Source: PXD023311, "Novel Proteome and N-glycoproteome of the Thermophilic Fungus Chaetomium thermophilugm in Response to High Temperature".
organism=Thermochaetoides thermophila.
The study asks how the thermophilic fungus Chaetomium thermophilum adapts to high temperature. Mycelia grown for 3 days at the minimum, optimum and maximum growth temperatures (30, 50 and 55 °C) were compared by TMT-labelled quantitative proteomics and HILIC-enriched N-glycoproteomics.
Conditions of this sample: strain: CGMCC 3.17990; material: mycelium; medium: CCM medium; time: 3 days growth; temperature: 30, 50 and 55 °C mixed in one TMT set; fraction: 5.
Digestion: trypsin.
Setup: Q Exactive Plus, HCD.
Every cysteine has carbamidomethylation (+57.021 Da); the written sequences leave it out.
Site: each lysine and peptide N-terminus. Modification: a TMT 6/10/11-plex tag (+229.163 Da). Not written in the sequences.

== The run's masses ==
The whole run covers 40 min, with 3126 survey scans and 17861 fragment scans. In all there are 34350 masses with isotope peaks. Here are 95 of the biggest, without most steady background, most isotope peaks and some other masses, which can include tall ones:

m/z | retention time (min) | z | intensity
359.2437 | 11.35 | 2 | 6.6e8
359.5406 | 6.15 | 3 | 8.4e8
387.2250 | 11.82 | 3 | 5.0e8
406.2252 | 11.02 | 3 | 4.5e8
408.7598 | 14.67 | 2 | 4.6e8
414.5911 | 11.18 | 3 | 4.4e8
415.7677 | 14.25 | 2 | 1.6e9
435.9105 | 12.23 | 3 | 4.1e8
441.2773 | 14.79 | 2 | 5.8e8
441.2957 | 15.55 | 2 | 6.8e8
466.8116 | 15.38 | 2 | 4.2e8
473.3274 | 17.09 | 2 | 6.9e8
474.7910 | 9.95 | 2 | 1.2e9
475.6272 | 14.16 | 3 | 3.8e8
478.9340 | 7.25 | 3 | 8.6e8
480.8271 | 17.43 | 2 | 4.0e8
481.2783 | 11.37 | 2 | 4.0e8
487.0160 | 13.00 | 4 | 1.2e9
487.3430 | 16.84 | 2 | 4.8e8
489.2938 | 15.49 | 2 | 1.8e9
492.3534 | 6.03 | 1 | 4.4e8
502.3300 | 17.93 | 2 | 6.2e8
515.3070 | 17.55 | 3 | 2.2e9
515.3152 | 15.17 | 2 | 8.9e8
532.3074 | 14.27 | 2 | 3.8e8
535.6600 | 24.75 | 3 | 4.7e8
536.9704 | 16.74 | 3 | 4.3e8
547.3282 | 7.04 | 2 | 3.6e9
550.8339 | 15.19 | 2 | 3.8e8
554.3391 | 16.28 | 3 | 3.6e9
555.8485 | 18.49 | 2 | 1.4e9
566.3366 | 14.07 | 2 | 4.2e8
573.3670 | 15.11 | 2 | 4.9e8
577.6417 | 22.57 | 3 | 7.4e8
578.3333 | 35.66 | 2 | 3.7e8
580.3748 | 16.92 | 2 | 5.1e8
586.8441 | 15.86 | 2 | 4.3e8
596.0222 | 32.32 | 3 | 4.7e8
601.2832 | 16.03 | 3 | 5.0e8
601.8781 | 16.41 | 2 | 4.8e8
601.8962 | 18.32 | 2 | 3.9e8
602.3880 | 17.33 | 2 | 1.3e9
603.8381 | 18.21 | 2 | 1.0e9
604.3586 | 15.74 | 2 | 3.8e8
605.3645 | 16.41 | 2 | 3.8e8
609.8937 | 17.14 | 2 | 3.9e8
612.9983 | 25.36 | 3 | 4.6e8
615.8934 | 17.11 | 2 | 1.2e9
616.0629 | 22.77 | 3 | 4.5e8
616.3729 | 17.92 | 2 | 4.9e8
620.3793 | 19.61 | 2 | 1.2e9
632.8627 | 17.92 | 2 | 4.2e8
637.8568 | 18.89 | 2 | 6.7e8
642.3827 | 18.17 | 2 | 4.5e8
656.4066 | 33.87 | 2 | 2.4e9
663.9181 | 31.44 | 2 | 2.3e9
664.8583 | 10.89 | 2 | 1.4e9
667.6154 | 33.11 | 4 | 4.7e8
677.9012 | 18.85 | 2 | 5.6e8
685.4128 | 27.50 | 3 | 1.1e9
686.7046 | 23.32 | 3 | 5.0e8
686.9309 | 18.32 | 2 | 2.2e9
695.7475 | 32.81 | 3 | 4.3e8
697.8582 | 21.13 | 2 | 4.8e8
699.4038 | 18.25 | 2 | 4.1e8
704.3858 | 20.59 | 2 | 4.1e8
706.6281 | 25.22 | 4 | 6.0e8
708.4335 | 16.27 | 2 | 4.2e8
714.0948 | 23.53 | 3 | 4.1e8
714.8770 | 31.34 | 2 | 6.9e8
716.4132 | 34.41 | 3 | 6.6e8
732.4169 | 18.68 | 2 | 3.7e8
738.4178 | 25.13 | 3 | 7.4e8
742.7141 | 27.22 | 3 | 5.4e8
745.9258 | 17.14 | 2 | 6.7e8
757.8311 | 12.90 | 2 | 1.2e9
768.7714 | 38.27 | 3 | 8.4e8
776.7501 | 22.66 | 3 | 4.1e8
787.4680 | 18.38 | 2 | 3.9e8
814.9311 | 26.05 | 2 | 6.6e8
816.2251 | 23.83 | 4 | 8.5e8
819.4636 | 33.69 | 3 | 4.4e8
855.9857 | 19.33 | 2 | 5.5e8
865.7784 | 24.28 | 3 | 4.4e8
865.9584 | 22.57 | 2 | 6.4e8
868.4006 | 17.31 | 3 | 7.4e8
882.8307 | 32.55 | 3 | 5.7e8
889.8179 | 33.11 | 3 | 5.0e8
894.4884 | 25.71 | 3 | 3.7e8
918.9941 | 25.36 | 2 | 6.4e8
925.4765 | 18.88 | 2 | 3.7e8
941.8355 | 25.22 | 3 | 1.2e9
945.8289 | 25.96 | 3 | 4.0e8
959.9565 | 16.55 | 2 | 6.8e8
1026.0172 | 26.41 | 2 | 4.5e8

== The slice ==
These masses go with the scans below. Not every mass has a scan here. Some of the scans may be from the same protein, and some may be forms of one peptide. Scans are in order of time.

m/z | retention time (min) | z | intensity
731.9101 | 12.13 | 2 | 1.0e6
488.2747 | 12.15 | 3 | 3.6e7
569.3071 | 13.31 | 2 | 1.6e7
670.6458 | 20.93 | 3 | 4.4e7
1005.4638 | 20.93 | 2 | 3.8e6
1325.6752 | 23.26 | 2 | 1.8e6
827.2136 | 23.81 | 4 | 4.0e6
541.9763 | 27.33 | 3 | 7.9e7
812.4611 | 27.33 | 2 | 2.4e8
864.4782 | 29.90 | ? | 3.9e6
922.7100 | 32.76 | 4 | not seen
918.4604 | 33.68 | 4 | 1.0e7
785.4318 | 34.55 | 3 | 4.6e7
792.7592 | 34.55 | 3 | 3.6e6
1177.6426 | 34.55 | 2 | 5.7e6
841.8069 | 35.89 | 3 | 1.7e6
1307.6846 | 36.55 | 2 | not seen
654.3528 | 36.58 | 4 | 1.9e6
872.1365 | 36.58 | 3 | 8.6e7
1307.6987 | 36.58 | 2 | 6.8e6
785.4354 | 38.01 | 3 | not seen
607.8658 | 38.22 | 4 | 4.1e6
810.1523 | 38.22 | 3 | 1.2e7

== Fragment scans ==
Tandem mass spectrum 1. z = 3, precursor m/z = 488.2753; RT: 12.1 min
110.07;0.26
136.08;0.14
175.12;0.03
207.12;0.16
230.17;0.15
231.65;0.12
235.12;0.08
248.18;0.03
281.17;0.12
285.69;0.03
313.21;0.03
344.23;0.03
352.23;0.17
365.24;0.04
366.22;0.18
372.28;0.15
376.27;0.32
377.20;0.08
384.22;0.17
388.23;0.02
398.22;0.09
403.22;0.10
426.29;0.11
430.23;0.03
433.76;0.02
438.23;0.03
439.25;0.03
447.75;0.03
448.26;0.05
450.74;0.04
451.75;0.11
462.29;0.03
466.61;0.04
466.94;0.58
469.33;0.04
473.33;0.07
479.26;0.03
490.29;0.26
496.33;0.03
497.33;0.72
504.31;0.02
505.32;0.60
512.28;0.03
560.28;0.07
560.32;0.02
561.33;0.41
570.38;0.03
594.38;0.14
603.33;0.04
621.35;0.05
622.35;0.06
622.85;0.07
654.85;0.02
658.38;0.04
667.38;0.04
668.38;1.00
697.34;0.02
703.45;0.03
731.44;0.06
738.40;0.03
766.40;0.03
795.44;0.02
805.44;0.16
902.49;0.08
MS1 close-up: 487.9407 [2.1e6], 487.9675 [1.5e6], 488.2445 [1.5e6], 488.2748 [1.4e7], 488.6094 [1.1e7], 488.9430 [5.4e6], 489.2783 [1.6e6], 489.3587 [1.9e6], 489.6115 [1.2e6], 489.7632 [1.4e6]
Peptide call: M[Oxidation]IAPHYEK
Reliability: very strong, 99%
Alternative assignments: n/a
Source protein: Thioredoxin domain-containing protein (CTHT_0072080, G0SFT6, Chaetomium thermophilum)
Annotation: y1 at 376.27, y2 at 505.32, y3 at 668.38, y4 at 805.44, y4^2+ at 403.22, y5 at 902.49, y5^2+ at 451.75, b1 at 377.20, b2 at 490.29, b3 at 561.33, b4 at 658.38, b5 at 795.44, b5^2+ at 398.22, b2-64 at 426.29, b3-64 at 497.33, b4-64 at 594.38, b5-64 at 731.44, a2 at 462.29, parent-64^3+ at 466.94, internal-PH-28 at 207.12, internal-PH at 235.12, imm. H at 110.07, imm. Y at 136.08, tag ion at 230.17

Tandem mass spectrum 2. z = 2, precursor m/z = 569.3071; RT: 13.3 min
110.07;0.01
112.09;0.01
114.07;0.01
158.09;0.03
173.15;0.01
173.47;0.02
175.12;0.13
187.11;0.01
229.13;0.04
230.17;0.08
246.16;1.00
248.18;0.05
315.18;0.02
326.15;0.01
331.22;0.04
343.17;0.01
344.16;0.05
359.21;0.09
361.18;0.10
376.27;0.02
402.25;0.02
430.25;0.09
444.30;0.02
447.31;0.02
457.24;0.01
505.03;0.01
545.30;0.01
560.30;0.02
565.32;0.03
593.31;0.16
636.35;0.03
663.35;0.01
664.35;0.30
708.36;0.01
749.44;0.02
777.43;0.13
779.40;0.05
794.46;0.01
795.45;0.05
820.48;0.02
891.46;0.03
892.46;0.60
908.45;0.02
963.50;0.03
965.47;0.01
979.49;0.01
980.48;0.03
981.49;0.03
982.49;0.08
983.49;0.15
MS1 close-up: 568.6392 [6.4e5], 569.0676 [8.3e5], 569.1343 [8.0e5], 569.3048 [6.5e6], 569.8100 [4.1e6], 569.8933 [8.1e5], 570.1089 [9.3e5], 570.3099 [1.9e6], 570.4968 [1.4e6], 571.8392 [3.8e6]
Peptide call: EAYAIN[Deamidated]AR
Reliability: very strong, 99%
Alternative assignments: n/a
Source protein: NAD-specific glutamate dehydrogenase (CTHT_0027020, G0S6V6, Chaetomium thermophilum)
Annotation: y1 at 175.12, y2 at 246.16, y3 at 361.18, y5 at 545.30, y6 at 708.36, y7 at 779.40, b1 at 359.21, b2 at 430.25, b3 at 593.31, b4 at 664.35, b5 at 777.43, b6 at 892.46, b7 at 963.50, y1-17 at 158.09, y2-17 at 229.13, y3-18 at 343.17, y3-17 at 344.16, y4-17 at 457.24, a1 at 331.22, a2 at 402.25, a3 at 565.32, a4 at 636.35, a5 at 749.44, parent-18^2+ at 560.30, imm. R-17 at 112.09, tag ion at 230.17

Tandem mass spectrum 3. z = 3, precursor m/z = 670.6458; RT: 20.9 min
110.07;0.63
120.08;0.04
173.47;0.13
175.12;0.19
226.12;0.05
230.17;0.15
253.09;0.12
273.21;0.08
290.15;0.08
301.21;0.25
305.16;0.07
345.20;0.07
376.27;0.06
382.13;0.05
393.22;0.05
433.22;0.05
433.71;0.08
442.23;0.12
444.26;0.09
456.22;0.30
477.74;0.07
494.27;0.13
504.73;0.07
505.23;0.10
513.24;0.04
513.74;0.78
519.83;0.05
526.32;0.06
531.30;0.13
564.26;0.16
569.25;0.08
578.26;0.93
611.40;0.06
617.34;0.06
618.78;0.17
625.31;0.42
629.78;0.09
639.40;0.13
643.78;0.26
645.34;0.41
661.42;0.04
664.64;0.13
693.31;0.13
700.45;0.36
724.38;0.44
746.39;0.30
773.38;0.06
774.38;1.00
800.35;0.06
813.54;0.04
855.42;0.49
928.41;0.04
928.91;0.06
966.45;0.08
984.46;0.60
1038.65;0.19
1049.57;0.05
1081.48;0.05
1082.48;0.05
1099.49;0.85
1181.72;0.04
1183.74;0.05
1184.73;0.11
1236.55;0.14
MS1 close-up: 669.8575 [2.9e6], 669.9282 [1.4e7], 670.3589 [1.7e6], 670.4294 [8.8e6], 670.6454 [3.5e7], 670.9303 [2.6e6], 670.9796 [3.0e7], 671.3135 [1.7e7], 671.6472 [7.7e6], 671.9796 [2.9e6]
Peptide call: DVSNEHDEMVMTAFR
Reliability: very strong, 99%
Alternative assignments: n/a
Source protein: NAD-specific glutamate dehydrogenase (CTHT_0027020, G0S6V6, Chaetomium thermophilum)
Annotation: y1 at 175.12, y3 at 393.22, y4 at 494.27, y5 at 625.31, y6 at 724.38, y7 at 855.42, y8 at 984.46, y9 at 1099.49, y10 at 1236.55, y10^2+ at 618.78, b1 at 345.20, b2 at 444.26, b3 at 531.30, b4 at 645.34, b5 at 774.38, b6^2+ at 456.22, b7^2+ at 513.74, b8^2+ at 578.26, b9^2+ at 643.78, b10^2+ at 693.31, y2-17 at 305.16, y8-18 at 966.45, y9-18 at 1081.48, b7-18^2+ at 504.73, b7-17^2+ at 505.23, b8-18^2+ at 569.25, b12-18^2+ at 800.35, a4 at 617.34, a5 at 746.39, parent-18^3+ at 664.64, internal-HD at 253.09, internal-EHD at 382.13, imm. H at 110.07, imm. F at 120.08, tag ion at 230.17, y9-18 iso1 at 1082.48
Likely co-fragmented peptide: APQIPNIK (2+, m/z 669.93): y1 at 376.27, b3 at 526.32, b4 at 639.40, y4 at 700.45, y5 at 813.54, y7 at 1038.65

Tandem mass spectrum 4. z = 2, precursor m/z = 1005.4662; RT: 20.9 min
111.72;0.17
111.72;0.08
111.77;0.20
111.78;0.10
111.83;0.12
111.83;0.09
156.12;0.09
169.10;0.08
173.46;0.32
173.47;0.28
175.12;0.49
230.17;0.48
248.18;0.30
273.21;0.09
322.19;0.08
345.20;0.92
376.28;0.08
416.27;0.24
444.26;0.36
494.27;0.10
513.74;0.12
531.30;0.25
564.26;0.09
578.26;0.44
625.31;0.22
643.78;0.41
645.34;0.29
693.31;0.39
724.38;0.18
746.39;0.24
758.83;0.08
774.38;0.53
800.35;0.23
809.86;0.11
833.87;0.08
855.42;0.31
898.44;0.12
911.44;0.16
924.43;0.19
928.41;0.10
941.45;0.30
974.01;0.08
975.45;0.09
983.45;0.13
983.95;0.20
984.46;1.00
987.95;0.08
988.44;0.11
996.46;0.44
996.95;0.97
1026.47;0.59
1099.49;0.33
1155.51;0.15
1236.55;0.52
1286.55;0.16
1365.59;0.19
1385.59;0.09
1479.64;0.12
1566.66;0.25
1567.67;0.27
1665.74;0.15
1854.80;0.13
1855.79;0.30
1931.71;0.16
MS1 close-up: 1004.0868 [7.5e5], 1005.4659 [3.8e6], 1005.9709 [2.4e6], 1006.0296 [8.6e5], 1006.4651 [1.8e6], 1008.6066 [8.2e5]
Same neutral mass as scan 3, at another charge and at about the same time. The peaks in common include that scan's y1, y4, y5, y6, y7, y8, y9 and y10.
Peptide call: DVSNEHDEMVMTAFR
Reliability: very strong, 99%
Alternative assignments: n/a
Source protein: NAD-specific glutamate dehydrogenase (CTHT_0027020, G0S6V6, Chaetomium thermophilum)
Annotation: y1 at 175.12, y2 at 322.19, y4 at 494.27, y5 at 625.31, y6 at 724.38, y7 at 855.42, y8 at 984.46, y9 at 1099.49, y10 at 1236.55, y11 at 1365.59, y12 at 1479.64, y13 at 1566.66, y14 at 1665.74, b1 at 345.20, b2 at 444.26, b3 at 531.30, b4 at 645.34, b5 at 774.38, b6 at 911.44, b7 at 1026.47, b7^2+ at 513.74, b8 at 1155.51, b8^2+ at 578.26, b9 at 1286.55, b9^2+ at 643.78, b10^2+ at 693.31, b11^2+ at 758.83, b12-18^2+ at 800.35, a2 at 416.27, a5 at 746.39, parent-18^2+ at 996.46, parent-17^2+ at 996.95, tag ion at 230.17, y13 iso1 at 1567.67

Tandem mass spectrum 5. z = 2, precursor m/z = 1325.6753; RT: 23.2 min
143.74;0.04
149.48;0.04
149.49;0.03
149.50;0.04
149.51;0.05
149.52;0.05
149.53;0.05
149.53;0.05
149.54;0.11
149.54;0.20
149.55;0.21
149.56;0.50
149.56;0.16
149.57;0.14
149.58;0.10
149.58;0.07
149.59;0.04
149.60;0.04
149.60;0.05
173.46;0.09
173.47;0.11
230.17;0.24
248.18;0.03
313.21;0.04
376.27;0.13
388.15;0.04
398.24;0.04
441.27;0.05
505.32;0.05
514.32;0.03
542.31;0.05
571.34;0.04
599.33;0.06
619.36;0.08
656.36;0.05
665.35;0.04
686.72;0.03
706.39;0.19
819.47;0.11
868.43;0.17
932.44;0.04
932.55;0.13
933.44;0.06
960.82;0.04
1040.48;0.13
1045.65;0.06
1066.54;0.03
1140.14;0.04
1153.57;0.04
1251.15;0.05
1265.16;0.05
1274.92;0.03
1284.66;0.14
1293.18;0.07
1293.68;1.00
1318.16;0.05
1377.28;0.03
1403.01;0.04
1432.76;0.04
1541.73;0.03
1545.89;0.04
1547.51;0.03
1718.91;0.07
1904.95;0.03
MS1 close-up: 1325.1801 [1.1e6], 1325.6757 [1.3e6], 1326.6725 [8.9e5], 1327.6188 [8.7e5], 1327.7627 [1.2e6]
Peptide call: M[Oxidation]QTGGPDGDLGSNEILLSNEK selected as M+1
Reliability: strong, 90%
Alternative assignments: n/a
Source protein: NAD-specific glutamate dehydrogenase (CTHT_0027020, G0S6V6, Chaetomium thermophilum)
Annotation: y1 at 376.27, y2 at 505.32, y3 at 619.36, y4 at 706.39, y5 at 819.47, y6 at 932.55, y7 at 1045.65, y11 at 1432.76, y12 at 1545.89, b7 at 932.44, b2-64 at 441.27, b3-64 at 542.31, b4-64 at 599.33, b5-64 at 656.36, b7-64 at 868.43, b9-64 at 1040.48, b10-64 at 1153.57, parent-64^2+ at 1293.18, tag ion at 230.17, b7 iso1 at 933.44, parent-64^2+ iso1 at 1293.68

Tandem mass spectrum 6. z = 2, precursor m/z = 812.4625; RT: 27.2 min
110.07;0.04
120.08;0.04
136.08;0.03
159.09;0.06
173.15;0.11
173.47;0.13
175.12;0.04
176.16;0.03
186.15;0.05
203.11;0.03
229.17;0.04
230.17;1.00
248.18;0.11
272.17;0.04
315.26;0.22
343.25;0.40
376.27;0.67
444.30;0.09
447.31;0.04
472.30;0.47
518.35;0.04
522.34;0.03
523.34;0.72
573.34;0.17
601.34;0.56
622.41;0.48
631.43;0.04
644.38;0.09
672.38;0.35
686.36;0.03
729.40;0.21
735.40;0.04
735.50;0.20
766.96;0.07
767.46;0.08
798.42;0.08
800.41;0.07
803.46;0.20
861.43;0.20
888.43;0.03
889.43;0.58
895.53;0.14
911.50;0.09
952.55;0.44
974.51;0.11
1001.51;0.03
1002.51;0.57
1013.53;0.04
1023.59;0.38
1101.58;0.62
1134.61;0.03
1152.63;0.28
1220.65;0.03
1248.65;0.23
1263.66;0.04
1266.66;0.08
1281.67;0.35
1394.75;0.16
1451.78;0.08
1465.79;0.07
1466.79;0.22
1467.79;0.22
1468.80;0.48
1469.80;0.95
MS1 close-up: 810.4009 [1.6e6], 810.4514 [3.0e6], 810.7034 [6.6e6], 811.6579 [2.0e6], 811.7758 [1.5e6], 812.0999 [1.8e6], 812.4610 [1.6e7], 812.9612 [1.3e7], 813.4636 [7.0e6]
Peptide call: LEEAGCIVFK
Reliability: very strong, 99%
Alternative assignments: n/a
Source protein: NAD-specific glutamate dehydrogenase (CTHT_0027020, G0S6V6, Chaetomium thermophilum)
Annotation: y1 at 376.27, y2 at 523.34, y3 at 622.41, y4 at 735.50, y5 at 895.53, y6 at 952.55, y7 at 1023.59, y8 at 1152.63, y9 at 1281.67, b1 at 343.25, b2 at 472.30, b3 at 601.34, b4 at 672.38, b5 at 729.40, b6 at 889.43, b7 at 1002.51, b8 at 1101.58, b9 at 1248.65, y8-18 at 1134.61, y9-18 at 1263.66, a1 at 315.26, a2 at 444.30, a3 at 573.34, a4 at 644.38, a6 at 861.43, a7 at 974.51, a9 at 1220.65, parent-18^2+ at 803.46, imm. F at 120.08, tag ion at 230.17

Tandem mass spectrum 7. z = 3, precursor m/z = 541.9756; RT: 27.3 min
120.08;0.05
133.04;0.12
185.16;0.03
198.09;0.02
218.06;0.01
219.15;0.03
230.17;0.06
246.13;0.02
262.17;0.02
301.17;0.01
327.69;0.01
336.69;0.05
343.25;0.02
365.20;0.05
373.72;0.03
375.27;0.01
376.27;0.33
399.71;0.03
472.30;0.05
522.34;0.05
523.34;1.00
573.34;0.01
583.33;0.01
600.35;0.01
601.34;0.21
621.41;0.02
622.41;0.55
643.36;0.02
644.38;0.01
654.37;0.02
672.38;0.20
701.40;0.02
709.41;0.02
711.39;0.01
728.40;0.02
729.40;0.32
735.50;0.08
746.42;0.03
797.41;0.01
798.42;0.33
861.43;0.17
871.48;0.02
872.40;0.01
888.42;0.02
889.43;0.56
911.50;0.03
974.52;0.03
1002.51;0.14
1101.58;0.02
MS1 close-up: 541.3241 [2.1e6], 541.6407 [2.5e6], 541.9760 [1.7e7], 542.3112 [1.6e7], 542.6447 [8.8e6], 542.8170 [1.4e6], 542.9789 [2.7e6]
Same neutral mass as scan 6, in a different charge state and at about the same time. The peaks in common include that scan's b5, b6, b7, b8, y1, y2, y3 and y4.
Peptide call: LEEAGCIVFK
Reliability: very strong, 99%
Alternative assignments: n/a
Source protein: NAD-specific glutamate dehydrogenase (CTHT_0027020, G0S6V6, Chaetomium thermophilum)
Annotation: y1 at 376.27, y2 at 523.34, y2^2+ at 262.17, y3 at 622.41, y4 at 735.50, b1 at 343.25, b2 at 472.30, b3 at 601.34, b4 at 672.38, b5 at 729.40, b6 at 889.43, b7 at 1002.51, b8 at 1101.58, b3-18 at 583.33, b4-18 at 654.37, b5-18 at 711.39, a3 at 573.34, a4 at 644.38, a5 at 701.40, a6 at 861.43, a7 at 974.52, internal-GC at 218.06, imm. F at 120.08, imm. C(cam) at 133.04, tag ion at 230.17

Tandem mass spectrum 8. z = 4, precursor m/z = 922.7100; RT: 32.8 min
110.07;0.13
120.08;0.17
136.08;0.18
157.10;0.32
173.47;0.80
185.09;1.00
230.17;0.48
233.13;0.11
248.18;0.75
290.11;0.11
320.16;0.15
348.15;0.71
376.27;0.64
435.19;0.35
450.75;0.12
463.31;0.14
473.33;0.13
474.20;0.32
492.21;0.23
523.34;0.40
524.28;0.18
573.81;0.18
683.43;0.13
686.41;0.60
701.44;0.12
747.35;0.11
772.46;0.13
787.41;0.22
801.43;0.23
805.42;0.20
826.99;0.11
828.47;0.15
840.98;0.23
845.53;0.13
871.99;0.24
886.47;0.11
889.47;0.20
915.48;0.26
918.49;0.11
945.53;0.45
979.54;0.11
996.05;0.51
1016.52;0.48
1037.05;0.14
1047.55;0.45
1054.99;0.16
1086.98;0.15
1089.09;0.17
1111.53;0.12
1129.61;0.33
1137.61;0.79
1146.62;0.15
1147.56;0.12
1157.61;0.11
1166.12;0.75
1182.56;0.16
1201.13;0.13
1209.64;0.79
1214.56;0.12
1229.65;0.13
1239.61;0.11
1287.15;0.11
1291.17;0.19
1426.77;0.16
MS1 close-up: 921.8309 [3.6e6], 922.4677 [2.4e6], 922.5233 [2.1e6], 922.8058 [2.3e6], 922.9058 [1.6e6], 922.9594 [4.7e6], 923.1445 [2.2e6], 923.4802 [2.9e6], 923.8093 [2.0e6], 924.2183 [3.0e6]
Peptide call: GGVTSSSLEVLAALSFDDKGFVENM[Oxidation]CHDAR selected as M+1
Reliability: weak, 60%
Alternative assignments: n/a
Source protein: NAD-specific glutamate dehydrogenase (CTHT_0027020, G0S6V6, Chaetomium thermophilum), if the peptide is right
Annotation: y16^2+ at 1086.98, y19^2+ at 1214.56, b7 at 805.42, b9 at 1047.55, b10 at 1146.62, y16-64^2+ at 1054.99, y19-64^2+ at 1182.56, b7-18 at 787.41, imm. H at 110.07, imm. F at 120.08, tag ion at 230.17

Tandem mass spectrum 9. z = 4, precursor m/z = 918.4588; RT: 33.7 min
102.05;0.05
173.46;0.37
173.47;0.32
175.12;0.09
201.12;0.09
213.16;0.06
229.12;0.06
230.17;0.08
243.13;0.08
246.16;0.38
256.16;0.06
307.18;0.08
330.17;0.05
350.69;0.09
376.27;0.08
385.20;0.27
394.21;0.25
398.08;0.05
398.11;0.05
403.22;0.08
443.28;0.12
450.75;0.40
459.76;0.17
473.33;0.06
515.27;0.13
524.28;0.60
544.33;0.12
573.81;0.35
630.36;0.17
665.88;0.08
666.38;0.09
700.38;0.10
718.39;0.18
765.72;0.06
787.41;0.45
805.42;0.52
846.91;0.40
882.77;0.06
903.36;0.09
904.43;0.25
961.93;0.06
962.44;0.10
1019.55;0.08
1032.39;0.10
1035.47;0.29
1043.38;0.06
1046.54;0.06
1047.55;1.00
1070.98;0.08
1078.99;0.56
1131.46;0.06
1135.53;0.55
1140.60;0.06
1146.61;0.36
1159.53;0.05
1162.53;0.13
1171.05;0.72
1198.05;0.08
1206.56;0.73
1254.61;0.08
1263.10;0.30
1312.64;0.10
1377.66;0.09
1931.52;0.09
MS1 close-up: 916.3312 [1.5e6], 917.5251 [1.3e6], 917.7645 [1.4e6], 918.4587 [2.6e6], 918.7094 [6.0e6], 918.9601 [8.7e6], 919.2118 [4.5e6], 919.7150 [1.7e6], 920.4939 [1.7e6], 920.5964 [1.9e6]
Peptide call: GGVTSSSLEVLAALSFDDKGFVENMCHDAR
Reliability: very strong, 99%
Alternative assignments: n/a
Source protein: NAD-specific glutamate dehydrogenase (CTHT_0027020, G0S6V6, Chaetomium thermophilum)
Annotation: y1 at 175.12, y2 at 246.16, y7 at 903.36, y8 at 1032.39, y9 at 1131.46, y12^2+ at 846.91, y13^2+ at 904.43, y14^2+ at 961.93, y15^2+ at 1035.47, y16^2+ at 1078.99, y17^2+ at 1135.53, y18^2+ at 1171.05, y19^2+ at 1206.56, y20^2+ at 1263.10, y21^2+ at 1312.64, b3 at 443.28, b4 at 544.33, b6 at 718.39, b7 at 805.42, b9 at 1047.55, b10 at 1146.61, y18-17^2+ at 1162.53, y19-17^2+ at 1198.05, b6-18 at 700.38, b7-18 at 787.41, a9 at 1019.55, internal-VT at 201.12, internal-VL at 213.16, internal-EV at 229.12, internal-LE at 243.13, internal-LAA at 256.16, internal-SLE at 330.17, imm. E at 102.05, tag ion at 230.17, y14^2+ iso1 at 962.44

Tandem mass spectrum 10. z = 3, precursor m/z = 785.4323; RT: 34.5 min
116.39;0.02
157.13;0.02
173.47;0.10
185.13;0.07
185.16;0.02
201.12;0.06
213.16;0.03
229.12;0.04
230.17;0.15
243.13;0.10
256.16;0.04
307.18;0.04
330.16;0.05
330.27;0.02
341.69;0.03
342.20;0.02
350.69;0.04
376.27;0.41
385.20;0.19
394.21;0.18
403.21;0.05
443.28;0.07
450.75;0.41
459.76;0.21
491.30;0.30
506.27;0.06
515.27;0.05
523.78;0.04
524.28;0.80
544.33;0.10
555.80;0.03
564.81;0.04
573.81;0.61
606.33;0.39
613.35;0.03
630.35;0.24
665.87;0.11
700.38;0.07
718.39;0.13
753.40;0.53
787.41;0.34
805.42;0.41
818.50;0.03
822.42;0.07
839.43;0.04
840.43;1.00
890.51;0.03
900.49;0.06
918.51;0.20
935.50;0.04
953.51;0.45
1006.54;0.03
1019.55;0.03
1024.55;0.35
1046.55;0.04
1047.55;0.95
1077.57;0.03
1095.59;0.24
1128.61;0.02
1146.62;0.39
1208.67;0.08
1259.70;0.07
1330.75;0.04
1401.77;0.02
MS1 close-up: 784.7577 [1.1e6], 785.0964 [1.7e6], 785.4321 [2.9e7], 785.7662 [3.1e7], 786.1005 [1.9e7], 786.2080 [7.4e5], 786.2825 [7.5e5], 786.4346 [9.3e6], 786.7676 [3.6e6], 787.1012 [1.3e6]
Relative to scan 9, the neutral mass is about 1316.53 Da lighter. Recurring here: scan 9's b3, b4, b6, b7, b9 and b10.
Peptide call: GGVTSSSLEVLAALSFDDK
Reliability: very strong, 99%
Alternative assignments: n/a
Source protein: NAD-specific glutamate dehydrogenase (CTHT_0027020, G0S6V6, Chaetomium thermophilum)
Annotation: y1 at 376.27, y2 at 491.30, y3 at 606.33, y4 at 753.40, y5 at 840.43, y6 at 953.51, y7 at 1024.55, y8 at 1095.59, y9 at 1208.67, b3 at 443.28, b4 at 544.33, b6 at 718.39, b7 at 805.42, b8 at 918.51, b9 at 1047.55, b10 at 1146.62, b11 at 1259.70, b12 at 1330.75, b13 at 1401.77, y5-18 at 822.42, y6-18 at 935.50, y7-18 at 1006.54, y8-18 at 1077.57, b5-18 at 613.35, b6-18 at 700.38, b7-18 at 787.41, b8-18 at 900.49, b10-18 at 1128.61, a8 at 890.51, a9 at 1019.55, internal-LA-28 at 157.13, internal-LA at 185.13, internal-VL-28 at 185.16, internal-VT at 201.12, internal-VL at 213.16, internal-EV at 229.12, internal-LE at 243.13, internal-LAA at 256.16, internal-SLE at 330.16, internal-LEV at 342.20, tag ion at 230.17

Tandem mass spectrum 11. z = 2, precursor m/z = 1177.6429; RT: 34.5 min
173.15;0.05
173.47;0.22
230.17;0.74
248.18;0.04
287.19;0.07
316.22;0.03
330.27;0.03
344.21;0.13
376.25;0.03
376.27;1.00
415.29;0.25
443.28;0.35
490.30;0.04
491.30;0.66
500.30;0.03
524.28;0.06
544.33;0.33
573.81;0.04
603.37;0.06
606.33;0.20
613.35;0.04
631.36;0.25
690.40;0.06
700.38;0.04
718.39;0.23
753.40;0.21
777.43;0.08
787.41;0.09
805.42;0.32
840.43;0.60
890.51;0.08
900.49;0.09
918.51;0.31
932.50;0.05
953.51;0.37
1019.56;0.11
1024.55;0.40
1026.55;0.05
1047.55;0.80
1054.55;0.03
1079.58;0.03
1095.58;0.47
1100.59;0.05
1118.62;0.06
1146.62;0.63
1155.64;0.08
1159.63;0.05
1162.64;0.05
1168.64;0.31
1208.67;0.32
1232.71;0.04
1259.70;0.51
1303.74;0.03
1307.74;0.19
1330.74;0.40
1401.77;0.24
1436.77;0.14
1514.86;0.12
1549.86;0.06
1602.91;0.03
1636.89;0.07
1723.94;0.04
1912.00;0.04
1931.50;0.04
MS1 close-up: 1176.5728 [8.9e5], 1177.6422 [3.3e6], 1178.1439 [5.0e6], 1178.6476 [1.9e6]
Same neutral mass as scan 10, in a different charge state and at about the same time. Recurring here: that scan's y2, y3, y4, y5, y6, y7, y8 and y9.
Peptide call: GGVTSSSLEVLAALSFDDK
Reliability: very strong, 99%
Alternative assignments: n/a
Source protein: NAD-specific glutamate dehydrogenase (CTHT_0027020, G0S6V6, Chaetomium thermophilum)
Annotation: y1 at 376.27, y2 at 491.30, y3 at 606.33, y4 at 753.40, y5 at 840.43, y6 at 953.51, y7 at 1024.55, y8 at 1095.58, y9 at 1208.67, y10 at 1307.74, y11 at 1436.77, y12 at 1549.86, y13 at 1636.89, y14 at 1723.94, y16 at 1912.00, b1 at 287.19, b2 at 344.21, b3 at 443.28, b4 at 544.33, b5 at 631.36, b6 at 718.39, b7 at 805.42, b8 at 918.51, b9 at 1047.55, b10 at 1146.62, b11 at 1259.70, b12 at 1330.74, b13 at 1401.77, b14 at 1514.86, b5-18 at 613.35, b6-18 at 700.38, b7-18 at 787.41, b8-18 at 900.49, a2 at 316.22, a3 at 415.29, a5 at 603.37, a6 at 690.40, a7 at 777.43, a8 at 890.51, a9 at 1019.56, a10 at 1118.62, parent-18^2+ at 1168.64, tag ion at 230.17

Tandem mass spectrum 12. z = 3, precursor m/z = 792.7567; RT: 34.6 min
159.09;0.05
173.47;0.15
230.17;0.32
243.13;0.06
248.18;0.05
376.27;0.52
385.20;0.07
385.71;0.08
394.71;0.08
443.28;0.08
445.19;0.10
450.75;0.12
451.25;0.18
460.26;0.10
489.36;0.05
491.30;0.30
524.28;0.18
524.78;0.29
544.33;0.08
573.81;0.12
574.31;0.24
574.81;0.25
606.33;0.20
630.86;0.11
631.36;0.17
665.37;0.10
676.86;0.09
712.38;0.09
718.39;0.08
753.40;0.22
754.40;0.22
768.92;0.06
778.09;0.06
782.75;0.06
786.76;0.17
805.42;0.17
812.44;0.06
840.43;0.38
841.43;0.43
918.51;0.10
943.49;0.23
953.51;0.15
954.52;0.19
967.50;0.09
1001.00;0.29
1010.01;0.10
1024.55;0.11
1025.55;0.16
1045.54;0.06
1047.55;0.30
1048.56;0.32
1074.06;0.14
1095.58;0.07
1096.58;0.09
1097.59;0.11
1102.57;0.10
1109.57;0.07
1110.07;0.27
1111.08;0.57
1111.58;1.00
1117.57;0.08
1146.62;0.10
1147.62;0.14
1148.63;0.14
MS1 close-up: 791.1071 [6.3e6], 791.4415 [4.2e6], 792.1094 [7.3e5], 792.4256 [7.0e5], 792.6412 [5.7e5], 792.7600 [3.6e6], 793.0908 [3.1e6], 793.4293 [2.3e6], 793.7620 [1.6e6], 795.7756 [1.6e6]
Peptide call: unknown

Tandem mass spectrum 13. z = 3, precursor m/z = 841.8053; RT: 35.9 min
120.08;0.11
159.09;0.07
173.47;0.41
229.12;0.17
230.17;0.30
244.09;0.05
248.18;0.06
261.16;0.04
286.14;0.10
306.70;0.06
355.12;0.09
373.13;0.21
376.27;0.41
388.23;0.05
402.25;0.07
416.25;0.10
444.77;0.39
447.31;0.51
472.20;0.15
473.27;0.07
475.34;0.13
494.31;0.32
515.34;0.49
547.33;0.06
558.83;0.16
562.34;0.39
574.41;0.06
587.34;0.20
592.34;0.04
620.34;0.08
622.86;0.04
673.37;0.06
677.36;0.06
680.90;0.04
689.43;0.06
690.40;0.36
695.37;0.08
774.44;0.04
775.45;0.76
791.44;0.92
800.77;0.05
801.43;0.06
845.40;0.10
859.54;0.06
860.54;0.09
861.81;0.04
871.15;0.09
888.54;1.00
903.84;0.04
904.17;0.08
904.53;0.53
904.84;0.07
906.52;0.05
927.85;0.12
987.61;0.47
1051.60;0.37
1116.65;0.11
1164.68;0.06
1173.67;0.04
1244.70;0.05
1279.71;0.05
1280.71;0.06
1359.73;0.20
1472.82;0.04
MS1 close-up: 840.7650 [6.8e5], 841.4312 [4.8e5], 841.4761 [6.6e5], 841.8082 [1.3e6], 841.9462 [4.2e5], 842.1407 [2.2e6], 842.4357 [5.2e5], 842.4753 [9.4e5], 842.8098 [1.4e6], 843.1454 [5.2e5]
Peptide call: ATIPYIVEGAN[Deamidated]LFITQDAK
Reliability: very strong, 99%
Alternative assignments: n/a
Source protein: NAD-specific glutamate dehydrogenase (CTHT_0027020, G0S6V6, Chaetomium thermophilum)
Annotation: y1 at 376.27, y2 at 447.31, y3 at 562.34, y4 at 690.40, y5 at 791.44, y6 at 904.53, y7 at 1051.60, y8 at 1164.68, y9 at 1279.71, b2 at 402.25, b3 at 515.34, b5 at 775.45, b6 at 888.54, b7 at 987.61, b8 at 1116.65, b9 at 1173.67, b10 at 1244.70, b11 at 1359.73, b12 at 1472.82, y4-17 at 673.37, a6 at 860.54, internal-VE at 229.12, internal-QD at 244.09, internal-LF at 261.16, internal-VEG at 286.14, internal-EGAN[Deamidated] at 373.13, imm. F at 120.08, tag ion at 230.17, y9 iso1 at 1280.71

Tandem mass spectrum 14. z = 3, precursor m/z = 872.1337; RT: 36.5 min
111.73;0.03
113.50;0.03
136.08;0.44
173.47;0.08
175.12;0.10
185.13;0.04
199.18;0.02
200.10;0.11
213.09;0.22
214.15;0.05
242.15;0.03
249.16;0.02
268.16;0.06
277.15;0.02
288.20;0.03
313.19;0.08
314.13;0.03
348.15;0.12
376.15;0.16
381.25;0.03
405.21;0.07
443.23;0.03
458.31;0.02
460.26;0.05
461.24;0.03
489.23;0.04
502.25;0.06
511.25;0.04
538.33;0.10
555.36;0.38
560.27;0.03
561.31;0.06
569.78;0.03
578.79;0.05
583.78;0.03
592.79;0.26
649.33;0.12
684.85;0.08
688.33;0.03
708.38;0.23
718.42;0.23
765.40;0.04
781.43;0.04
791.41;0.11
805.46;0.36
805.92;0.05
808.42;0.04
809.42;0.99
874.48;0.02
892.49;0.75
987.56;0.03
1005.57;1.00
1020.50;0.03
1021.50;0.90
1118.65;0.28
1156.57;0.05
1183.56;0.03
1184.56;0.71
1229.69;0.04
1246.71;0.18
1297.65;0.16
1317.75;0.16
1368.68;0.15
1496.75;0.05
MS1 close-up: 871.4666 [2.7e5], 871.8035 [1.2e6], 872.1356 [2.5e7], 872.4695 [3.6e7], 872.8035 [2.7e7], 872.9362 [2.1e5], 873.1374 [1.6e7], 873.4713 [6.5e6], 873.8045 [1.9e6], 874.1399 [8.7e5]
Peptide call: TETFTPDYIAQIISSYPGLIR
Reliability: very strong, 99%
Alternative assignments: n/a
Source protein: NAD-specific glutamate dehydrogenase (CTHT_0027020, G0S6V6, Chaetomium thermophilum)
Annotation: y1 at 175.12, y2 at 288.20, y4 at 458.31, y5 at 555.36, y6 at 718.42, y7 at 805.46, y8 at 892.49, y9 at 1005.57, y10 at 1118.65, y11 at 1246.71, y12 at 1317.75, b2 at 460.26, b3 at 561.31, b4 at 708.38, b5 at 809.42, b7 at 1021.50, b8 at 1184.56, b9 at 1297.65, b10 at 1368.68, b11 at 1496.75, y5-17 at 538.33, y8-18 at 874.48, y9-18 at 987.56, y11-17 at 1229.69, b5-18 at 791.41, a5 at 781.43, a8 at 1156.57, internal-IA at 185.13, internal-AQ at 200.10, internal-PD at 213.09, internal-QI-28 at 214.15, internal-QI at 242.15, internal-YI-28 at 249.16, internal-PGL at 268.16, internal-YI at 277.15, internal-IAQ at 313.19, internal-TPD at 314.13, internal-SYP at 348.15, internal-PDY at 376.15, internal-PGLI at 381.25, internal-PDYI at 489.23, internal-PDYIA at 560.27, internal-PDYIAQ at 688.33, imm. Y at 136.08

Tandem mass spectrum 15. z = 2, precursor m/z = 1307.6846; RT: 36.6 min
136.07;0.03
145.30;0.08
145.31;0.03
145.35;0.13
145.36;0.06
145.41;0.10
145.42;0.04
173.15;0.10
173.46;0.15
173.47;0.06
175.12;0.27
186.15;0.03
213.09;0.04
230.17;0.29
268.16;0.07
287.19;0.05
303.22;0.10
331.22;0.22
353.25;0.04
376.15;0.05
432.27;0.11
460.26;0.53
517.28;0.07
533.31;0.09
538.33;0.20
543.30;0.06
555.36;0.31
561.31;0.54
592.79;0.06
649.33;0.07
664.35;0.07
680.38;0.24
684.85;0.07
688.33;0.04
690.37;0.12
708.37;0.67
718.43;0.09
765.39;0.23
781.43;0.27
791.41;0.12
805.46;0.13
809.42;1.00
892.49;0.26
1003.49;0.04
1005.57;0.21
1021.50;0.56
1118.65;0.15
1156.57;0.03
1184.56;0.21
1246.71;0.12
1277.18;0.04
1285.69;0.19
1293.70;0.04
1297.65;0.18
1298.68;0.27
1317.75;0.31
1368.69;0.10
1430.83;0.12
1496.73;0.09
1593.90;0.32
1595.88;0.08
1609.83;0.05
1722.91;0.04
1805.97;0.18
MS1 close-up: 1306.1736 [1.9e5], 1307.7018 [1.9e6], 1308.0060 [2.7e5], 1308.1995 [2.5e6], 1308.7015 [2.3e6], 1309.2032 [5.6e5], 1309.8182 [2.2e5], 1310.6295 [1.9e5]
Same neutral mass as scan 14, in a different charge state and at about the same time. The peaks in common include scan 14's y5, y6, y7, y8, y9, y10, y11 and y12.
Peptide call: TETFTPDYIAQIISSYPGLIR
Reliability: strong, 90%
Alternative assignments: n/a
Source protein: NAD-specific glutamate dehydrogenase (CTHT_0027020, G0S6V6, Chaetomium thermophilum)
Annotation: y1 at 175.12, y5 at 555.36, y6 at 718.43, y7 at 805.46, y8 at 892.49, y9 at 1005.57, y10 at 1118.65, y11 at 1246.71, y12 at 1317.75, y13 at 1430.83, y14 at 1593.90, y16 at 1805.97, b1 at 331.22, b2 at 460.26, b3 at 561.31, b4 at 708.37, b5 at 809.42, b7 at 1021.50, b8 at 1184.56, b9 at 1297.65, b10 at 1368.69, b11 at 1496.73, b12 at 1609.83, b13 at 1722.91, y5-17 at 538.33, b3-18 at 543.30, b4-18 at 690.37, b5-18 at 791.41, b7-18 at 1003.49, a1 at 303.22, a2 at 432.27, a3 at 533.31, a4 at 680.38, a5 at 781.43, a8 at 1156.57, parent-18^2+ at 1298.68, internal-PD at 213.09, internal-PGL at 268.16, internal-PDY at 376.15, internal-PDYIAQ at 688.33, imm. Y at 136.07, tag ion at 230.17

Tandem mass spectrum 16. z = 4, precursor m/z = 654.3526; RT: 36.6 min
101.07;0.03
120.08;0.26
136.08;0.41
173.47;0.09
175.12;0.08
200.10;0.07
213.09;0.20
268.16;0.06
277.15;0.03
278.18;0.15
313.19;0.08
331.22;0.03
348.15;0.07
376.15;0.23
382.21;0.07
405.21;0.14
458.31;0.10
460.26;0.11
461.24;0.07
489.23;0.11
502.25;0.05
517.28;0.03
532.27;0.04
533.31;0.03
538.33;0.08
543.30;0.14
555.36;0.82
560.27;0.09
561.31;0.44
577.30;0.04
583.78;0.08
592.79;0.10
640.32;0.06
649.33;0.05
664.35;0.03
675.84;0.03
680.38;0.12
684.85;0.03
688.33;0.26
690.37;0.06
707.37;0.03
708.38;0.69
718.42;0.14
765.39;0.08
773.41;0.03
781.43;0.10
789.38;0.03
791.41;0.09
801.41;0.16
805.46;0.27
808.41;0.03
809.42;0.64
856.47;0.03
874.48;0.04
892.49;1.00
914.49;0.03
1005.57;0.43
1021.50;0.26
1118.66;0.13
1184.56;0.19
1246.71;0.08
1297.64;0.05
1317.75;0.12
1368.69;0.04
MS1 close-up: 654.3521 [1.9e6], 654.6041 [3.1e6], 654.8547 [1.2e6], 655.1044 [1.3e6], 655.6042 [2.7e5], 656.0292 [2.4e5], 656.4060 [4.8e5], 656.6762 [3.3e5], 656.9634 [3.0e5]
Same neutral mass as scan 14, in a different charge state and at about the same time. Shared peaks include scan 14's y5, y6, y7, y8, y9, y10, y11 and y12.
Peptide call: TETFTPDYIAQIISSYPGLIR
Reliability: very strong, 99%
Alternative assignments: n/a
Source protein: NAD-specific glutamate dehydrogenase (CTHT_0027020, G0S6V6, Chaetomium thermophilum)
Annotation: y1 at 175.12, y4 at 458.31, y5 at 555.36, y5^2+ at 278.18, y6 at 718.42, y7 at 805.46, y8 at 892.49, y9 at 1005.57, y10 at 1118.66, y11 at 1246.71, y12 at 1317.75, b1 at 331.22, b2 at 460.26, b3 at 561.31, b4 at 708.38, b5 at 809.42, b7 at 1021.50, b8 at 1184.56, b9 at 1297.64, b10 at 1368.69, y5-17 at 538.33, y8-18 at 874.48, b3-18 at 543.30, b4-18 at 690.37, b5-18 at 791.41, a3 at 533.31, a4 at 680.38, a5 at 781.43, internal-AQ at 200.10, internal-PD at 213.09, internal-PGL at 268.16, internal-YI at 277.15, internal-IAQ at 313.19, internal-SYP at 348.15, internal-PDY at 376.15, internal-PDYI at 489.23, internal-PDYIA at 560.27, internal-PDYIAQ at 688.33, imm. Q at 101.07, imm. F at 120.08, imm. Y at 136.08

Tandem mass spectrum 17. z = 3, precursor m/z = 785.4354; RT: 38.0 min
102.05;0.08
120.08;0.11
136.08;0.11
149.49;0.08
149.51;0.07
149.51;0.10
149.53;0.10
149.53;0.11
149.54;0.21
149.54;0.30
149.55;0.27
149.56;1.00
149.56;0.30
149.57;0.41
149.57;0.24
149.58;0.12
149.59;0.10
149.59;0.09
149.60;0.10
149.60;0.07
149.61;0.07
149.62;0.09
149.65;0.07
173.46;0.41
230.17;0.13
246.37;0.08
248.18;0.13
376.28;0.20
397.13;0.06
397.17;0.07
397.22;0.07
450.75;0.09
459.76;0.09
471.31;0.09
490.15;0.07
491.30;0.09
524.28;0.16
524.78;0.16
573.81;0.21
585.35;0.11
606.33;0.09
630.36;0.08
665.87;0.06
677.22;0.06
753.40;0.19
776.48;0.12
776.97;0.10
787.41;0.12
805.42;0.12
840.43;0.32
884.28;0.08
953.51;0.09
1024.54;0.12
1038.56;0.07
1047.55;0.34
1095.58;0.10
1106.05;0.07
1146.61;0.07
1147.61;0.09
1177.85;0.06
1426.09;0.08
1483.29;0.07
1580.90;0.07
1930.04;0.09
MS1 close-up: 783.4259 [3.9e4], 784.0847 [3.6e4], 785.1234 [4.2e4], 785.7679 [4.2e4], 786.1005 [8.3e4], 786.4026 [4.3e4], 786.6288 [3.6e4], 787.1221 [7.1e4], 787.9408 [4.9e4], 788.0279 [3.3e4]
Same precursor as scan 10, but 3 min later. Shared peaks include that scan's y1, y2, y3, y4, y5, y6, y7 and y8.
Peptide call: GGVTSSSLEVLAALSFDDK
Reliability: very strong, 99%
Alternative assignments: n/a
Source protein: NAD-specific glutamate dehydrogenase (CTHT_0027020, G0S6V6, Chaetomium thermophilum)
Annotation: y1 at 376.28, y2 at 491.30, y3 at 606.33, y4 at 753.40, y5 at 840.43, y6 at 953.51, y7 at 1024.54, y8 at 1095.58, b7 at 805.42, b9 at 1047.55, b10 at 1146.61, b7-18 at 787.41, imm. E at 102.05, imm. F at 120.08, tag ion at 230.17, b10 iso1 at 1147.61

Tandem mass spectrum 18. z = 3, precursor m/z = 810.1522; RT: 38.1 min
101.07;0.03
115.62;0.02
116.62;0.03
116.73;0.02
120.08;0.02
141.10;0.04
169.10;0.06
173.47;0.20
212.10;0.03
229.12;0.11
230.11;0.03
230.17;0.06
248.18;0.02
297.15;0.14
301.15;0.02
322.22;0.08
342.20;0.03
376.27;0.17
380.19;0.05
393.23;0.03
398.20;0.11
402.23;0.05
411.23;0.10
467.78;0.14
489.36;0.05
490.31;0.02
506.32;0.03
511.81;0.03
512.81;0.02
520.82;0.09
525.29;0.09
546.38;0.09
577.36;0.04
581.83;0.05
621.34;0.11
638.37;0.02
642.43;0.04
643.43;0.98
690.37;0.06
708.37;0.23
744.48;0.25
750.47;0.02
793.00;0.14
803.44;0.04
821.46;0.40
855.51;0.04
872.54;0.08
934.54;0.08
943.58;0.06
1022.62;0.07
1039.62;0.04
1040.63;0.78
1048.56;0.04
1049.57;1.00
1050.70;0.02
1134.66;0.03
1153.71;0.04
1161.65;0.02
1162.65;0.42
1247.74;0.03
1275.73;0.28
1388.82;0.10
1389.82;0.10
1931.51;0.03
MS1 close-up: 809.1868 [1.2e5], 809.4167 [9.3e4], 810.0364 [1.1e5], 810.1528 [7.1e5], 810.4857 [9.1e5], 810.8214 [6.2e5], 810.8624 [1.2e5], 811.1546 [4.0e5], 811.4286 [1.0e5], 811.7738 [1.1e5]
Peptide call: YIDSILDLLLPAQTPGIK
Reliability: very strong, 99%
Alternative assignments: n/a
Source protein: NAD-specific glutamate dehydrogenase (CTHT_0027020, G0S6V6, Chaetomium thermophilum)
Annotation: y1 at 376.27, y2 at 489.36, y3 at 546.38, y4 at 643.43, y4^2+ at 322.22, y5 at 744.48, y6 at 872.54, y7 at 943.58, y8 at 1040.63, y8^2+ at 520.82, y9 at 1153.71, y9^2+ at 577.36, b1 at 393.23, b2 at 506.32, b3 at 621.34, b4 at 708.37, b5 at 821.46, b6 at 934.54, b7 at 1049.57, b8 at 1162.65, b9 at 1275.73, b10 at 1388.82, y6-17 at 855.51, y8-18 at 1022.62, y8-18^2+ at 511.81, b4-18 at 690.37, b5-18 at 803.44, a8 at 1134.66, a9 at 1247.74, internal-PA-28 at 141.10, internal-PA at 169.10, internal-QT-18 at 212.10, internal-ID at 229.12, internal-QT at 230.11, internal-PAQ at 297.15, internal-AQT at 301.15, internal-ILD at 342.20, internal-PAQT at 398.20, imm. Q at 101.07, tag ion at 230.17, b10 iso1 at 1389.82

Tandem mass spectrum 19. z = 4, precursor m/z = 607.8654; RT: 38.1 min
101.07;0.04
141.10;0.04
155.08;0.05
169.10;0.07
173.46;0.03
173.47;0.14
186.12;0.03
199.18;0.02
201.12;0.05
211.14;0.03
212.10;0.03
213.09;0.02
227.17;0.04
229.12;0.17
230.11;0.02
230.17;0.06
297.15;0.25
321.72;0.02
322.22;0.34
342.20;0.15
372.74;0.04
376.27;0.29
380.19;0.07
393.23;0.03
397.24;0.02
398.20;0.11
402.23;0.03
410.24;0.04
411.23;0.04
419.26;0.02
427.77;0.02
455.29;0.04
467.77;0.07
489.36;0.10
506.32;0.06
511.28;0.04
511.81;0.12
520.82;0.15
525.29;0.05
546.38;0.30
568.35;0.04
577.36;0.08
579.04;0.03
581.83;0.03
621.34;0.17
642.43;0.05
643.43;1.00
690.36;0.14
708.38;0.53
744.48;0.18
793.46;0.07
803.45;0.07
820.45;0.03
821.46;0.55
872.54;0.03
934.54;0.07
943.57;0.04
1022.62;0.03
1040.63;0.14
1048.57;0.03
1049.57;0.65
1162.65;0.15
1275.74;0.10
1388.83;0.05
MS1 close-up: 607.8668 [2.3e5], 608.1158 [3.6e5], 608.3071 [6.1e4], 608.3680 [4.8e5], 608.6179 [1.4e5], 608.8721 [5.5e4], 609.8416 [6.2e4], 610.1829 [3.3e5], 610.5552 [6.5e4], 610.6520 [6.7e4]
The same neutral mass as scan 18, in a different charge state and at about the same time. Recurring here: that scan's y4, y4^2+, y5, y6, y7, y8, y8^2+ and y9^2+.
Peptide call: YIDSILDLLLPAQTPGIK
Reliability: very strong, 99%
Alternative assignments: n/a
Source protein: NAD-specific glutamate dehydrogenase (CTHT_0027020, G0S6V6, Chaetomium thermophilum)
Annotation: y1 at 376.27, y2 at 489.36, y3 at 546.38, y4 at 643.43, y4^2+ at 322.22, y5 at 744.48, y5^2+ at 372.74, y6 at 872.54, y7 at 943.57, y8 at 1040.63, y8^2+ at 520.82, y9^2+ at 577.36, b1 at 393.23, b2 at 506.32, b3 at 621.34, b4 at 708.38, b5 at 821.46, b6 at 934.54, b7 at 1049.57, b8 at 1162.65, b9 at 1275.74, b10 at 1388.83, y6-18^2+ at 427.77, y8-18 at 1022.62, y8-18^2+ at 511.81, y9-18^2+ at 568.35, b4-18 at 690.36, b5-18 at 803.45, a5 at 793.46, internal-PA-28 at 141.10, internal-PG at 155.08, internal-PA at 169.10, internal-IL-28 at 199.18, internal-SI at 201.12, internal-LP at 211.14, internal-QT-18 at 212.10, internal-IL at 227.17, internal-ID at 229.12, internal-QT at 230.11, internal-PAQ at 297.15, internal-ILD at 342.20, internal-PAQT at 398.20, internal-LPAQ at 410.24, internal-ILDL at 455.29, imm. Q at 101.07, tag ion at 230.17

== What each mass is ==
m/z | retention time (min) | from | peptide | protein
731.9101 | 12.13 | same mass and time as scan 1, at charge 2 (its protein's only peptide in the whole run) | M[Oxidation]IAPHYEK | Thioredoxin domain-containing protein (G0SFT6) (rests on one peptide)
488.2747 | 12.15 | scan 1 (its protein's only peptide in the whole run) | M[Oxidation]IAPHYEK | Thioredoxin domain-containing protein (G0SFT6) (rests on one peptide)
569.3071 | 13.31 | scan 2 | EAYAIN[Deamidated]AR | NAD-specific glutamate dehydrogenase (G0S6V6)
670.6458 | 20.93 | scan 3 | DVSNEHDEMVMTAFR | NAD-specific glutamate dehydrogenase (G0S6V6)
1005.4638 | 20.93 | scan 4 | DVSNEHDEMVMTAFR | NAD-specific glutamate dehydrogenase (G0S6V6)
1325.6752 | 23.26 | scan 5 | M[Oxidation]QTGGPDGDLGSNEILLSNEK selected as M+1 | NAD-specific glutamate dehydrogenase (G0S6V6)
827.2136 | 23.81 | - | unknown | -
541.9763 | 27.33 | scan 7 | LEEAGCIVFK | NAD-specific glutamate dehydrogenase (G0S6V6)
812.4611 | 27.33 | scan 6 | LEEAGCIVFK | NAD-specific glutamate dehydrogenase (G0S6V6)
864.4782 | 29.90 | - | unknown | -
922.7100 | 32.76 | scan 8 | GGVTSSSLEVLAALSFDDKGFVENM[Oxidation]CHDAR selected as M+1 (uncertain) | NAD-specific glutamate dehydrogenase (G0S6V6), if the peptide is right
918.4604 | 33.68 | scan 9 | GGVTSSSLEVLAALSFDDKGFVENMCHDAR | NAD-specific glutamate dehydrogenase (G0S6V6)
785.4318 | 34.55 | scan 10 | GGVTSSSLEVLAALSFDDK | NAD-specific glutamate dehydrogenase (G0S6V6)
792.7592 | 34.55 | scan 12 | unknown | -
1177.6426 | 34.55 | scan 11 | GGVTSSSLEVLAALSFDDK | NAD-specific glutamate dehydrogenase (G0S6V6)
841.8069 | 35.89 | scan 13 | ATIPYIVEGAN[Deamidated]LFITQDAK | NAD-specific glutamate dehydrogenase (G0S6V6)
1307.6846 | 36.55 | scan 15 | TETFTPDYIAQIISSYPGLIR | NAD-specific glutamate dehydrogenase (G0S6V6)
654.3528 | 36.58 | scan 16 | TETFTPDYIAQIISSYPGLIR | NAD-specific glutamate dehydrogenase (G0S6V6)
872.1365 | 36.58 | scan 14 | TETFTPDYIAQIISSYPGLIR | NAD-specific glutamate dehydrogenase (G0S6V6)
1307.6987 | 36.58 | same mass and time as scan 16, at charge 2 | TETFTPDYIAQIISSYPGLIR | NAD-specific glutamate dehydrogenase (G0S6V6)
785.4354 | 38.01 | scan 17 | GGVTSSSLEVLAALSFDDK | NAD-specific glutamate dehydrogenase (G0S6V6)
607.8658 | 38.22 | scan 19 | YIDSILDLLLPAQTPGIK | NAD-specific glutamate dehydrogenase (G0S6V6)
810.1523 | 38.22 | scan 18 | YIDSILDLLLPAQTPGIK | NAD-specific glutamate dehydrogenase (G0S6V6)

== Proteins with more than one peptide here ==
- Scans 2, 3, 4, 5, 6, 7, 9, 10, 11, 13, 14, 15, 16, 17, 18 and 19: 9 peptides of NAD-specific glutamate dehydrogenase (CTHT_0027020, G0S6V6, Chaetomium thermophilum). These scans cover residues 464-484, 527-541, 613-620, 666-683, 770-790, 897-915, 918-927 and 934-963 of its 1103 residues. Scan 8 may belong here too.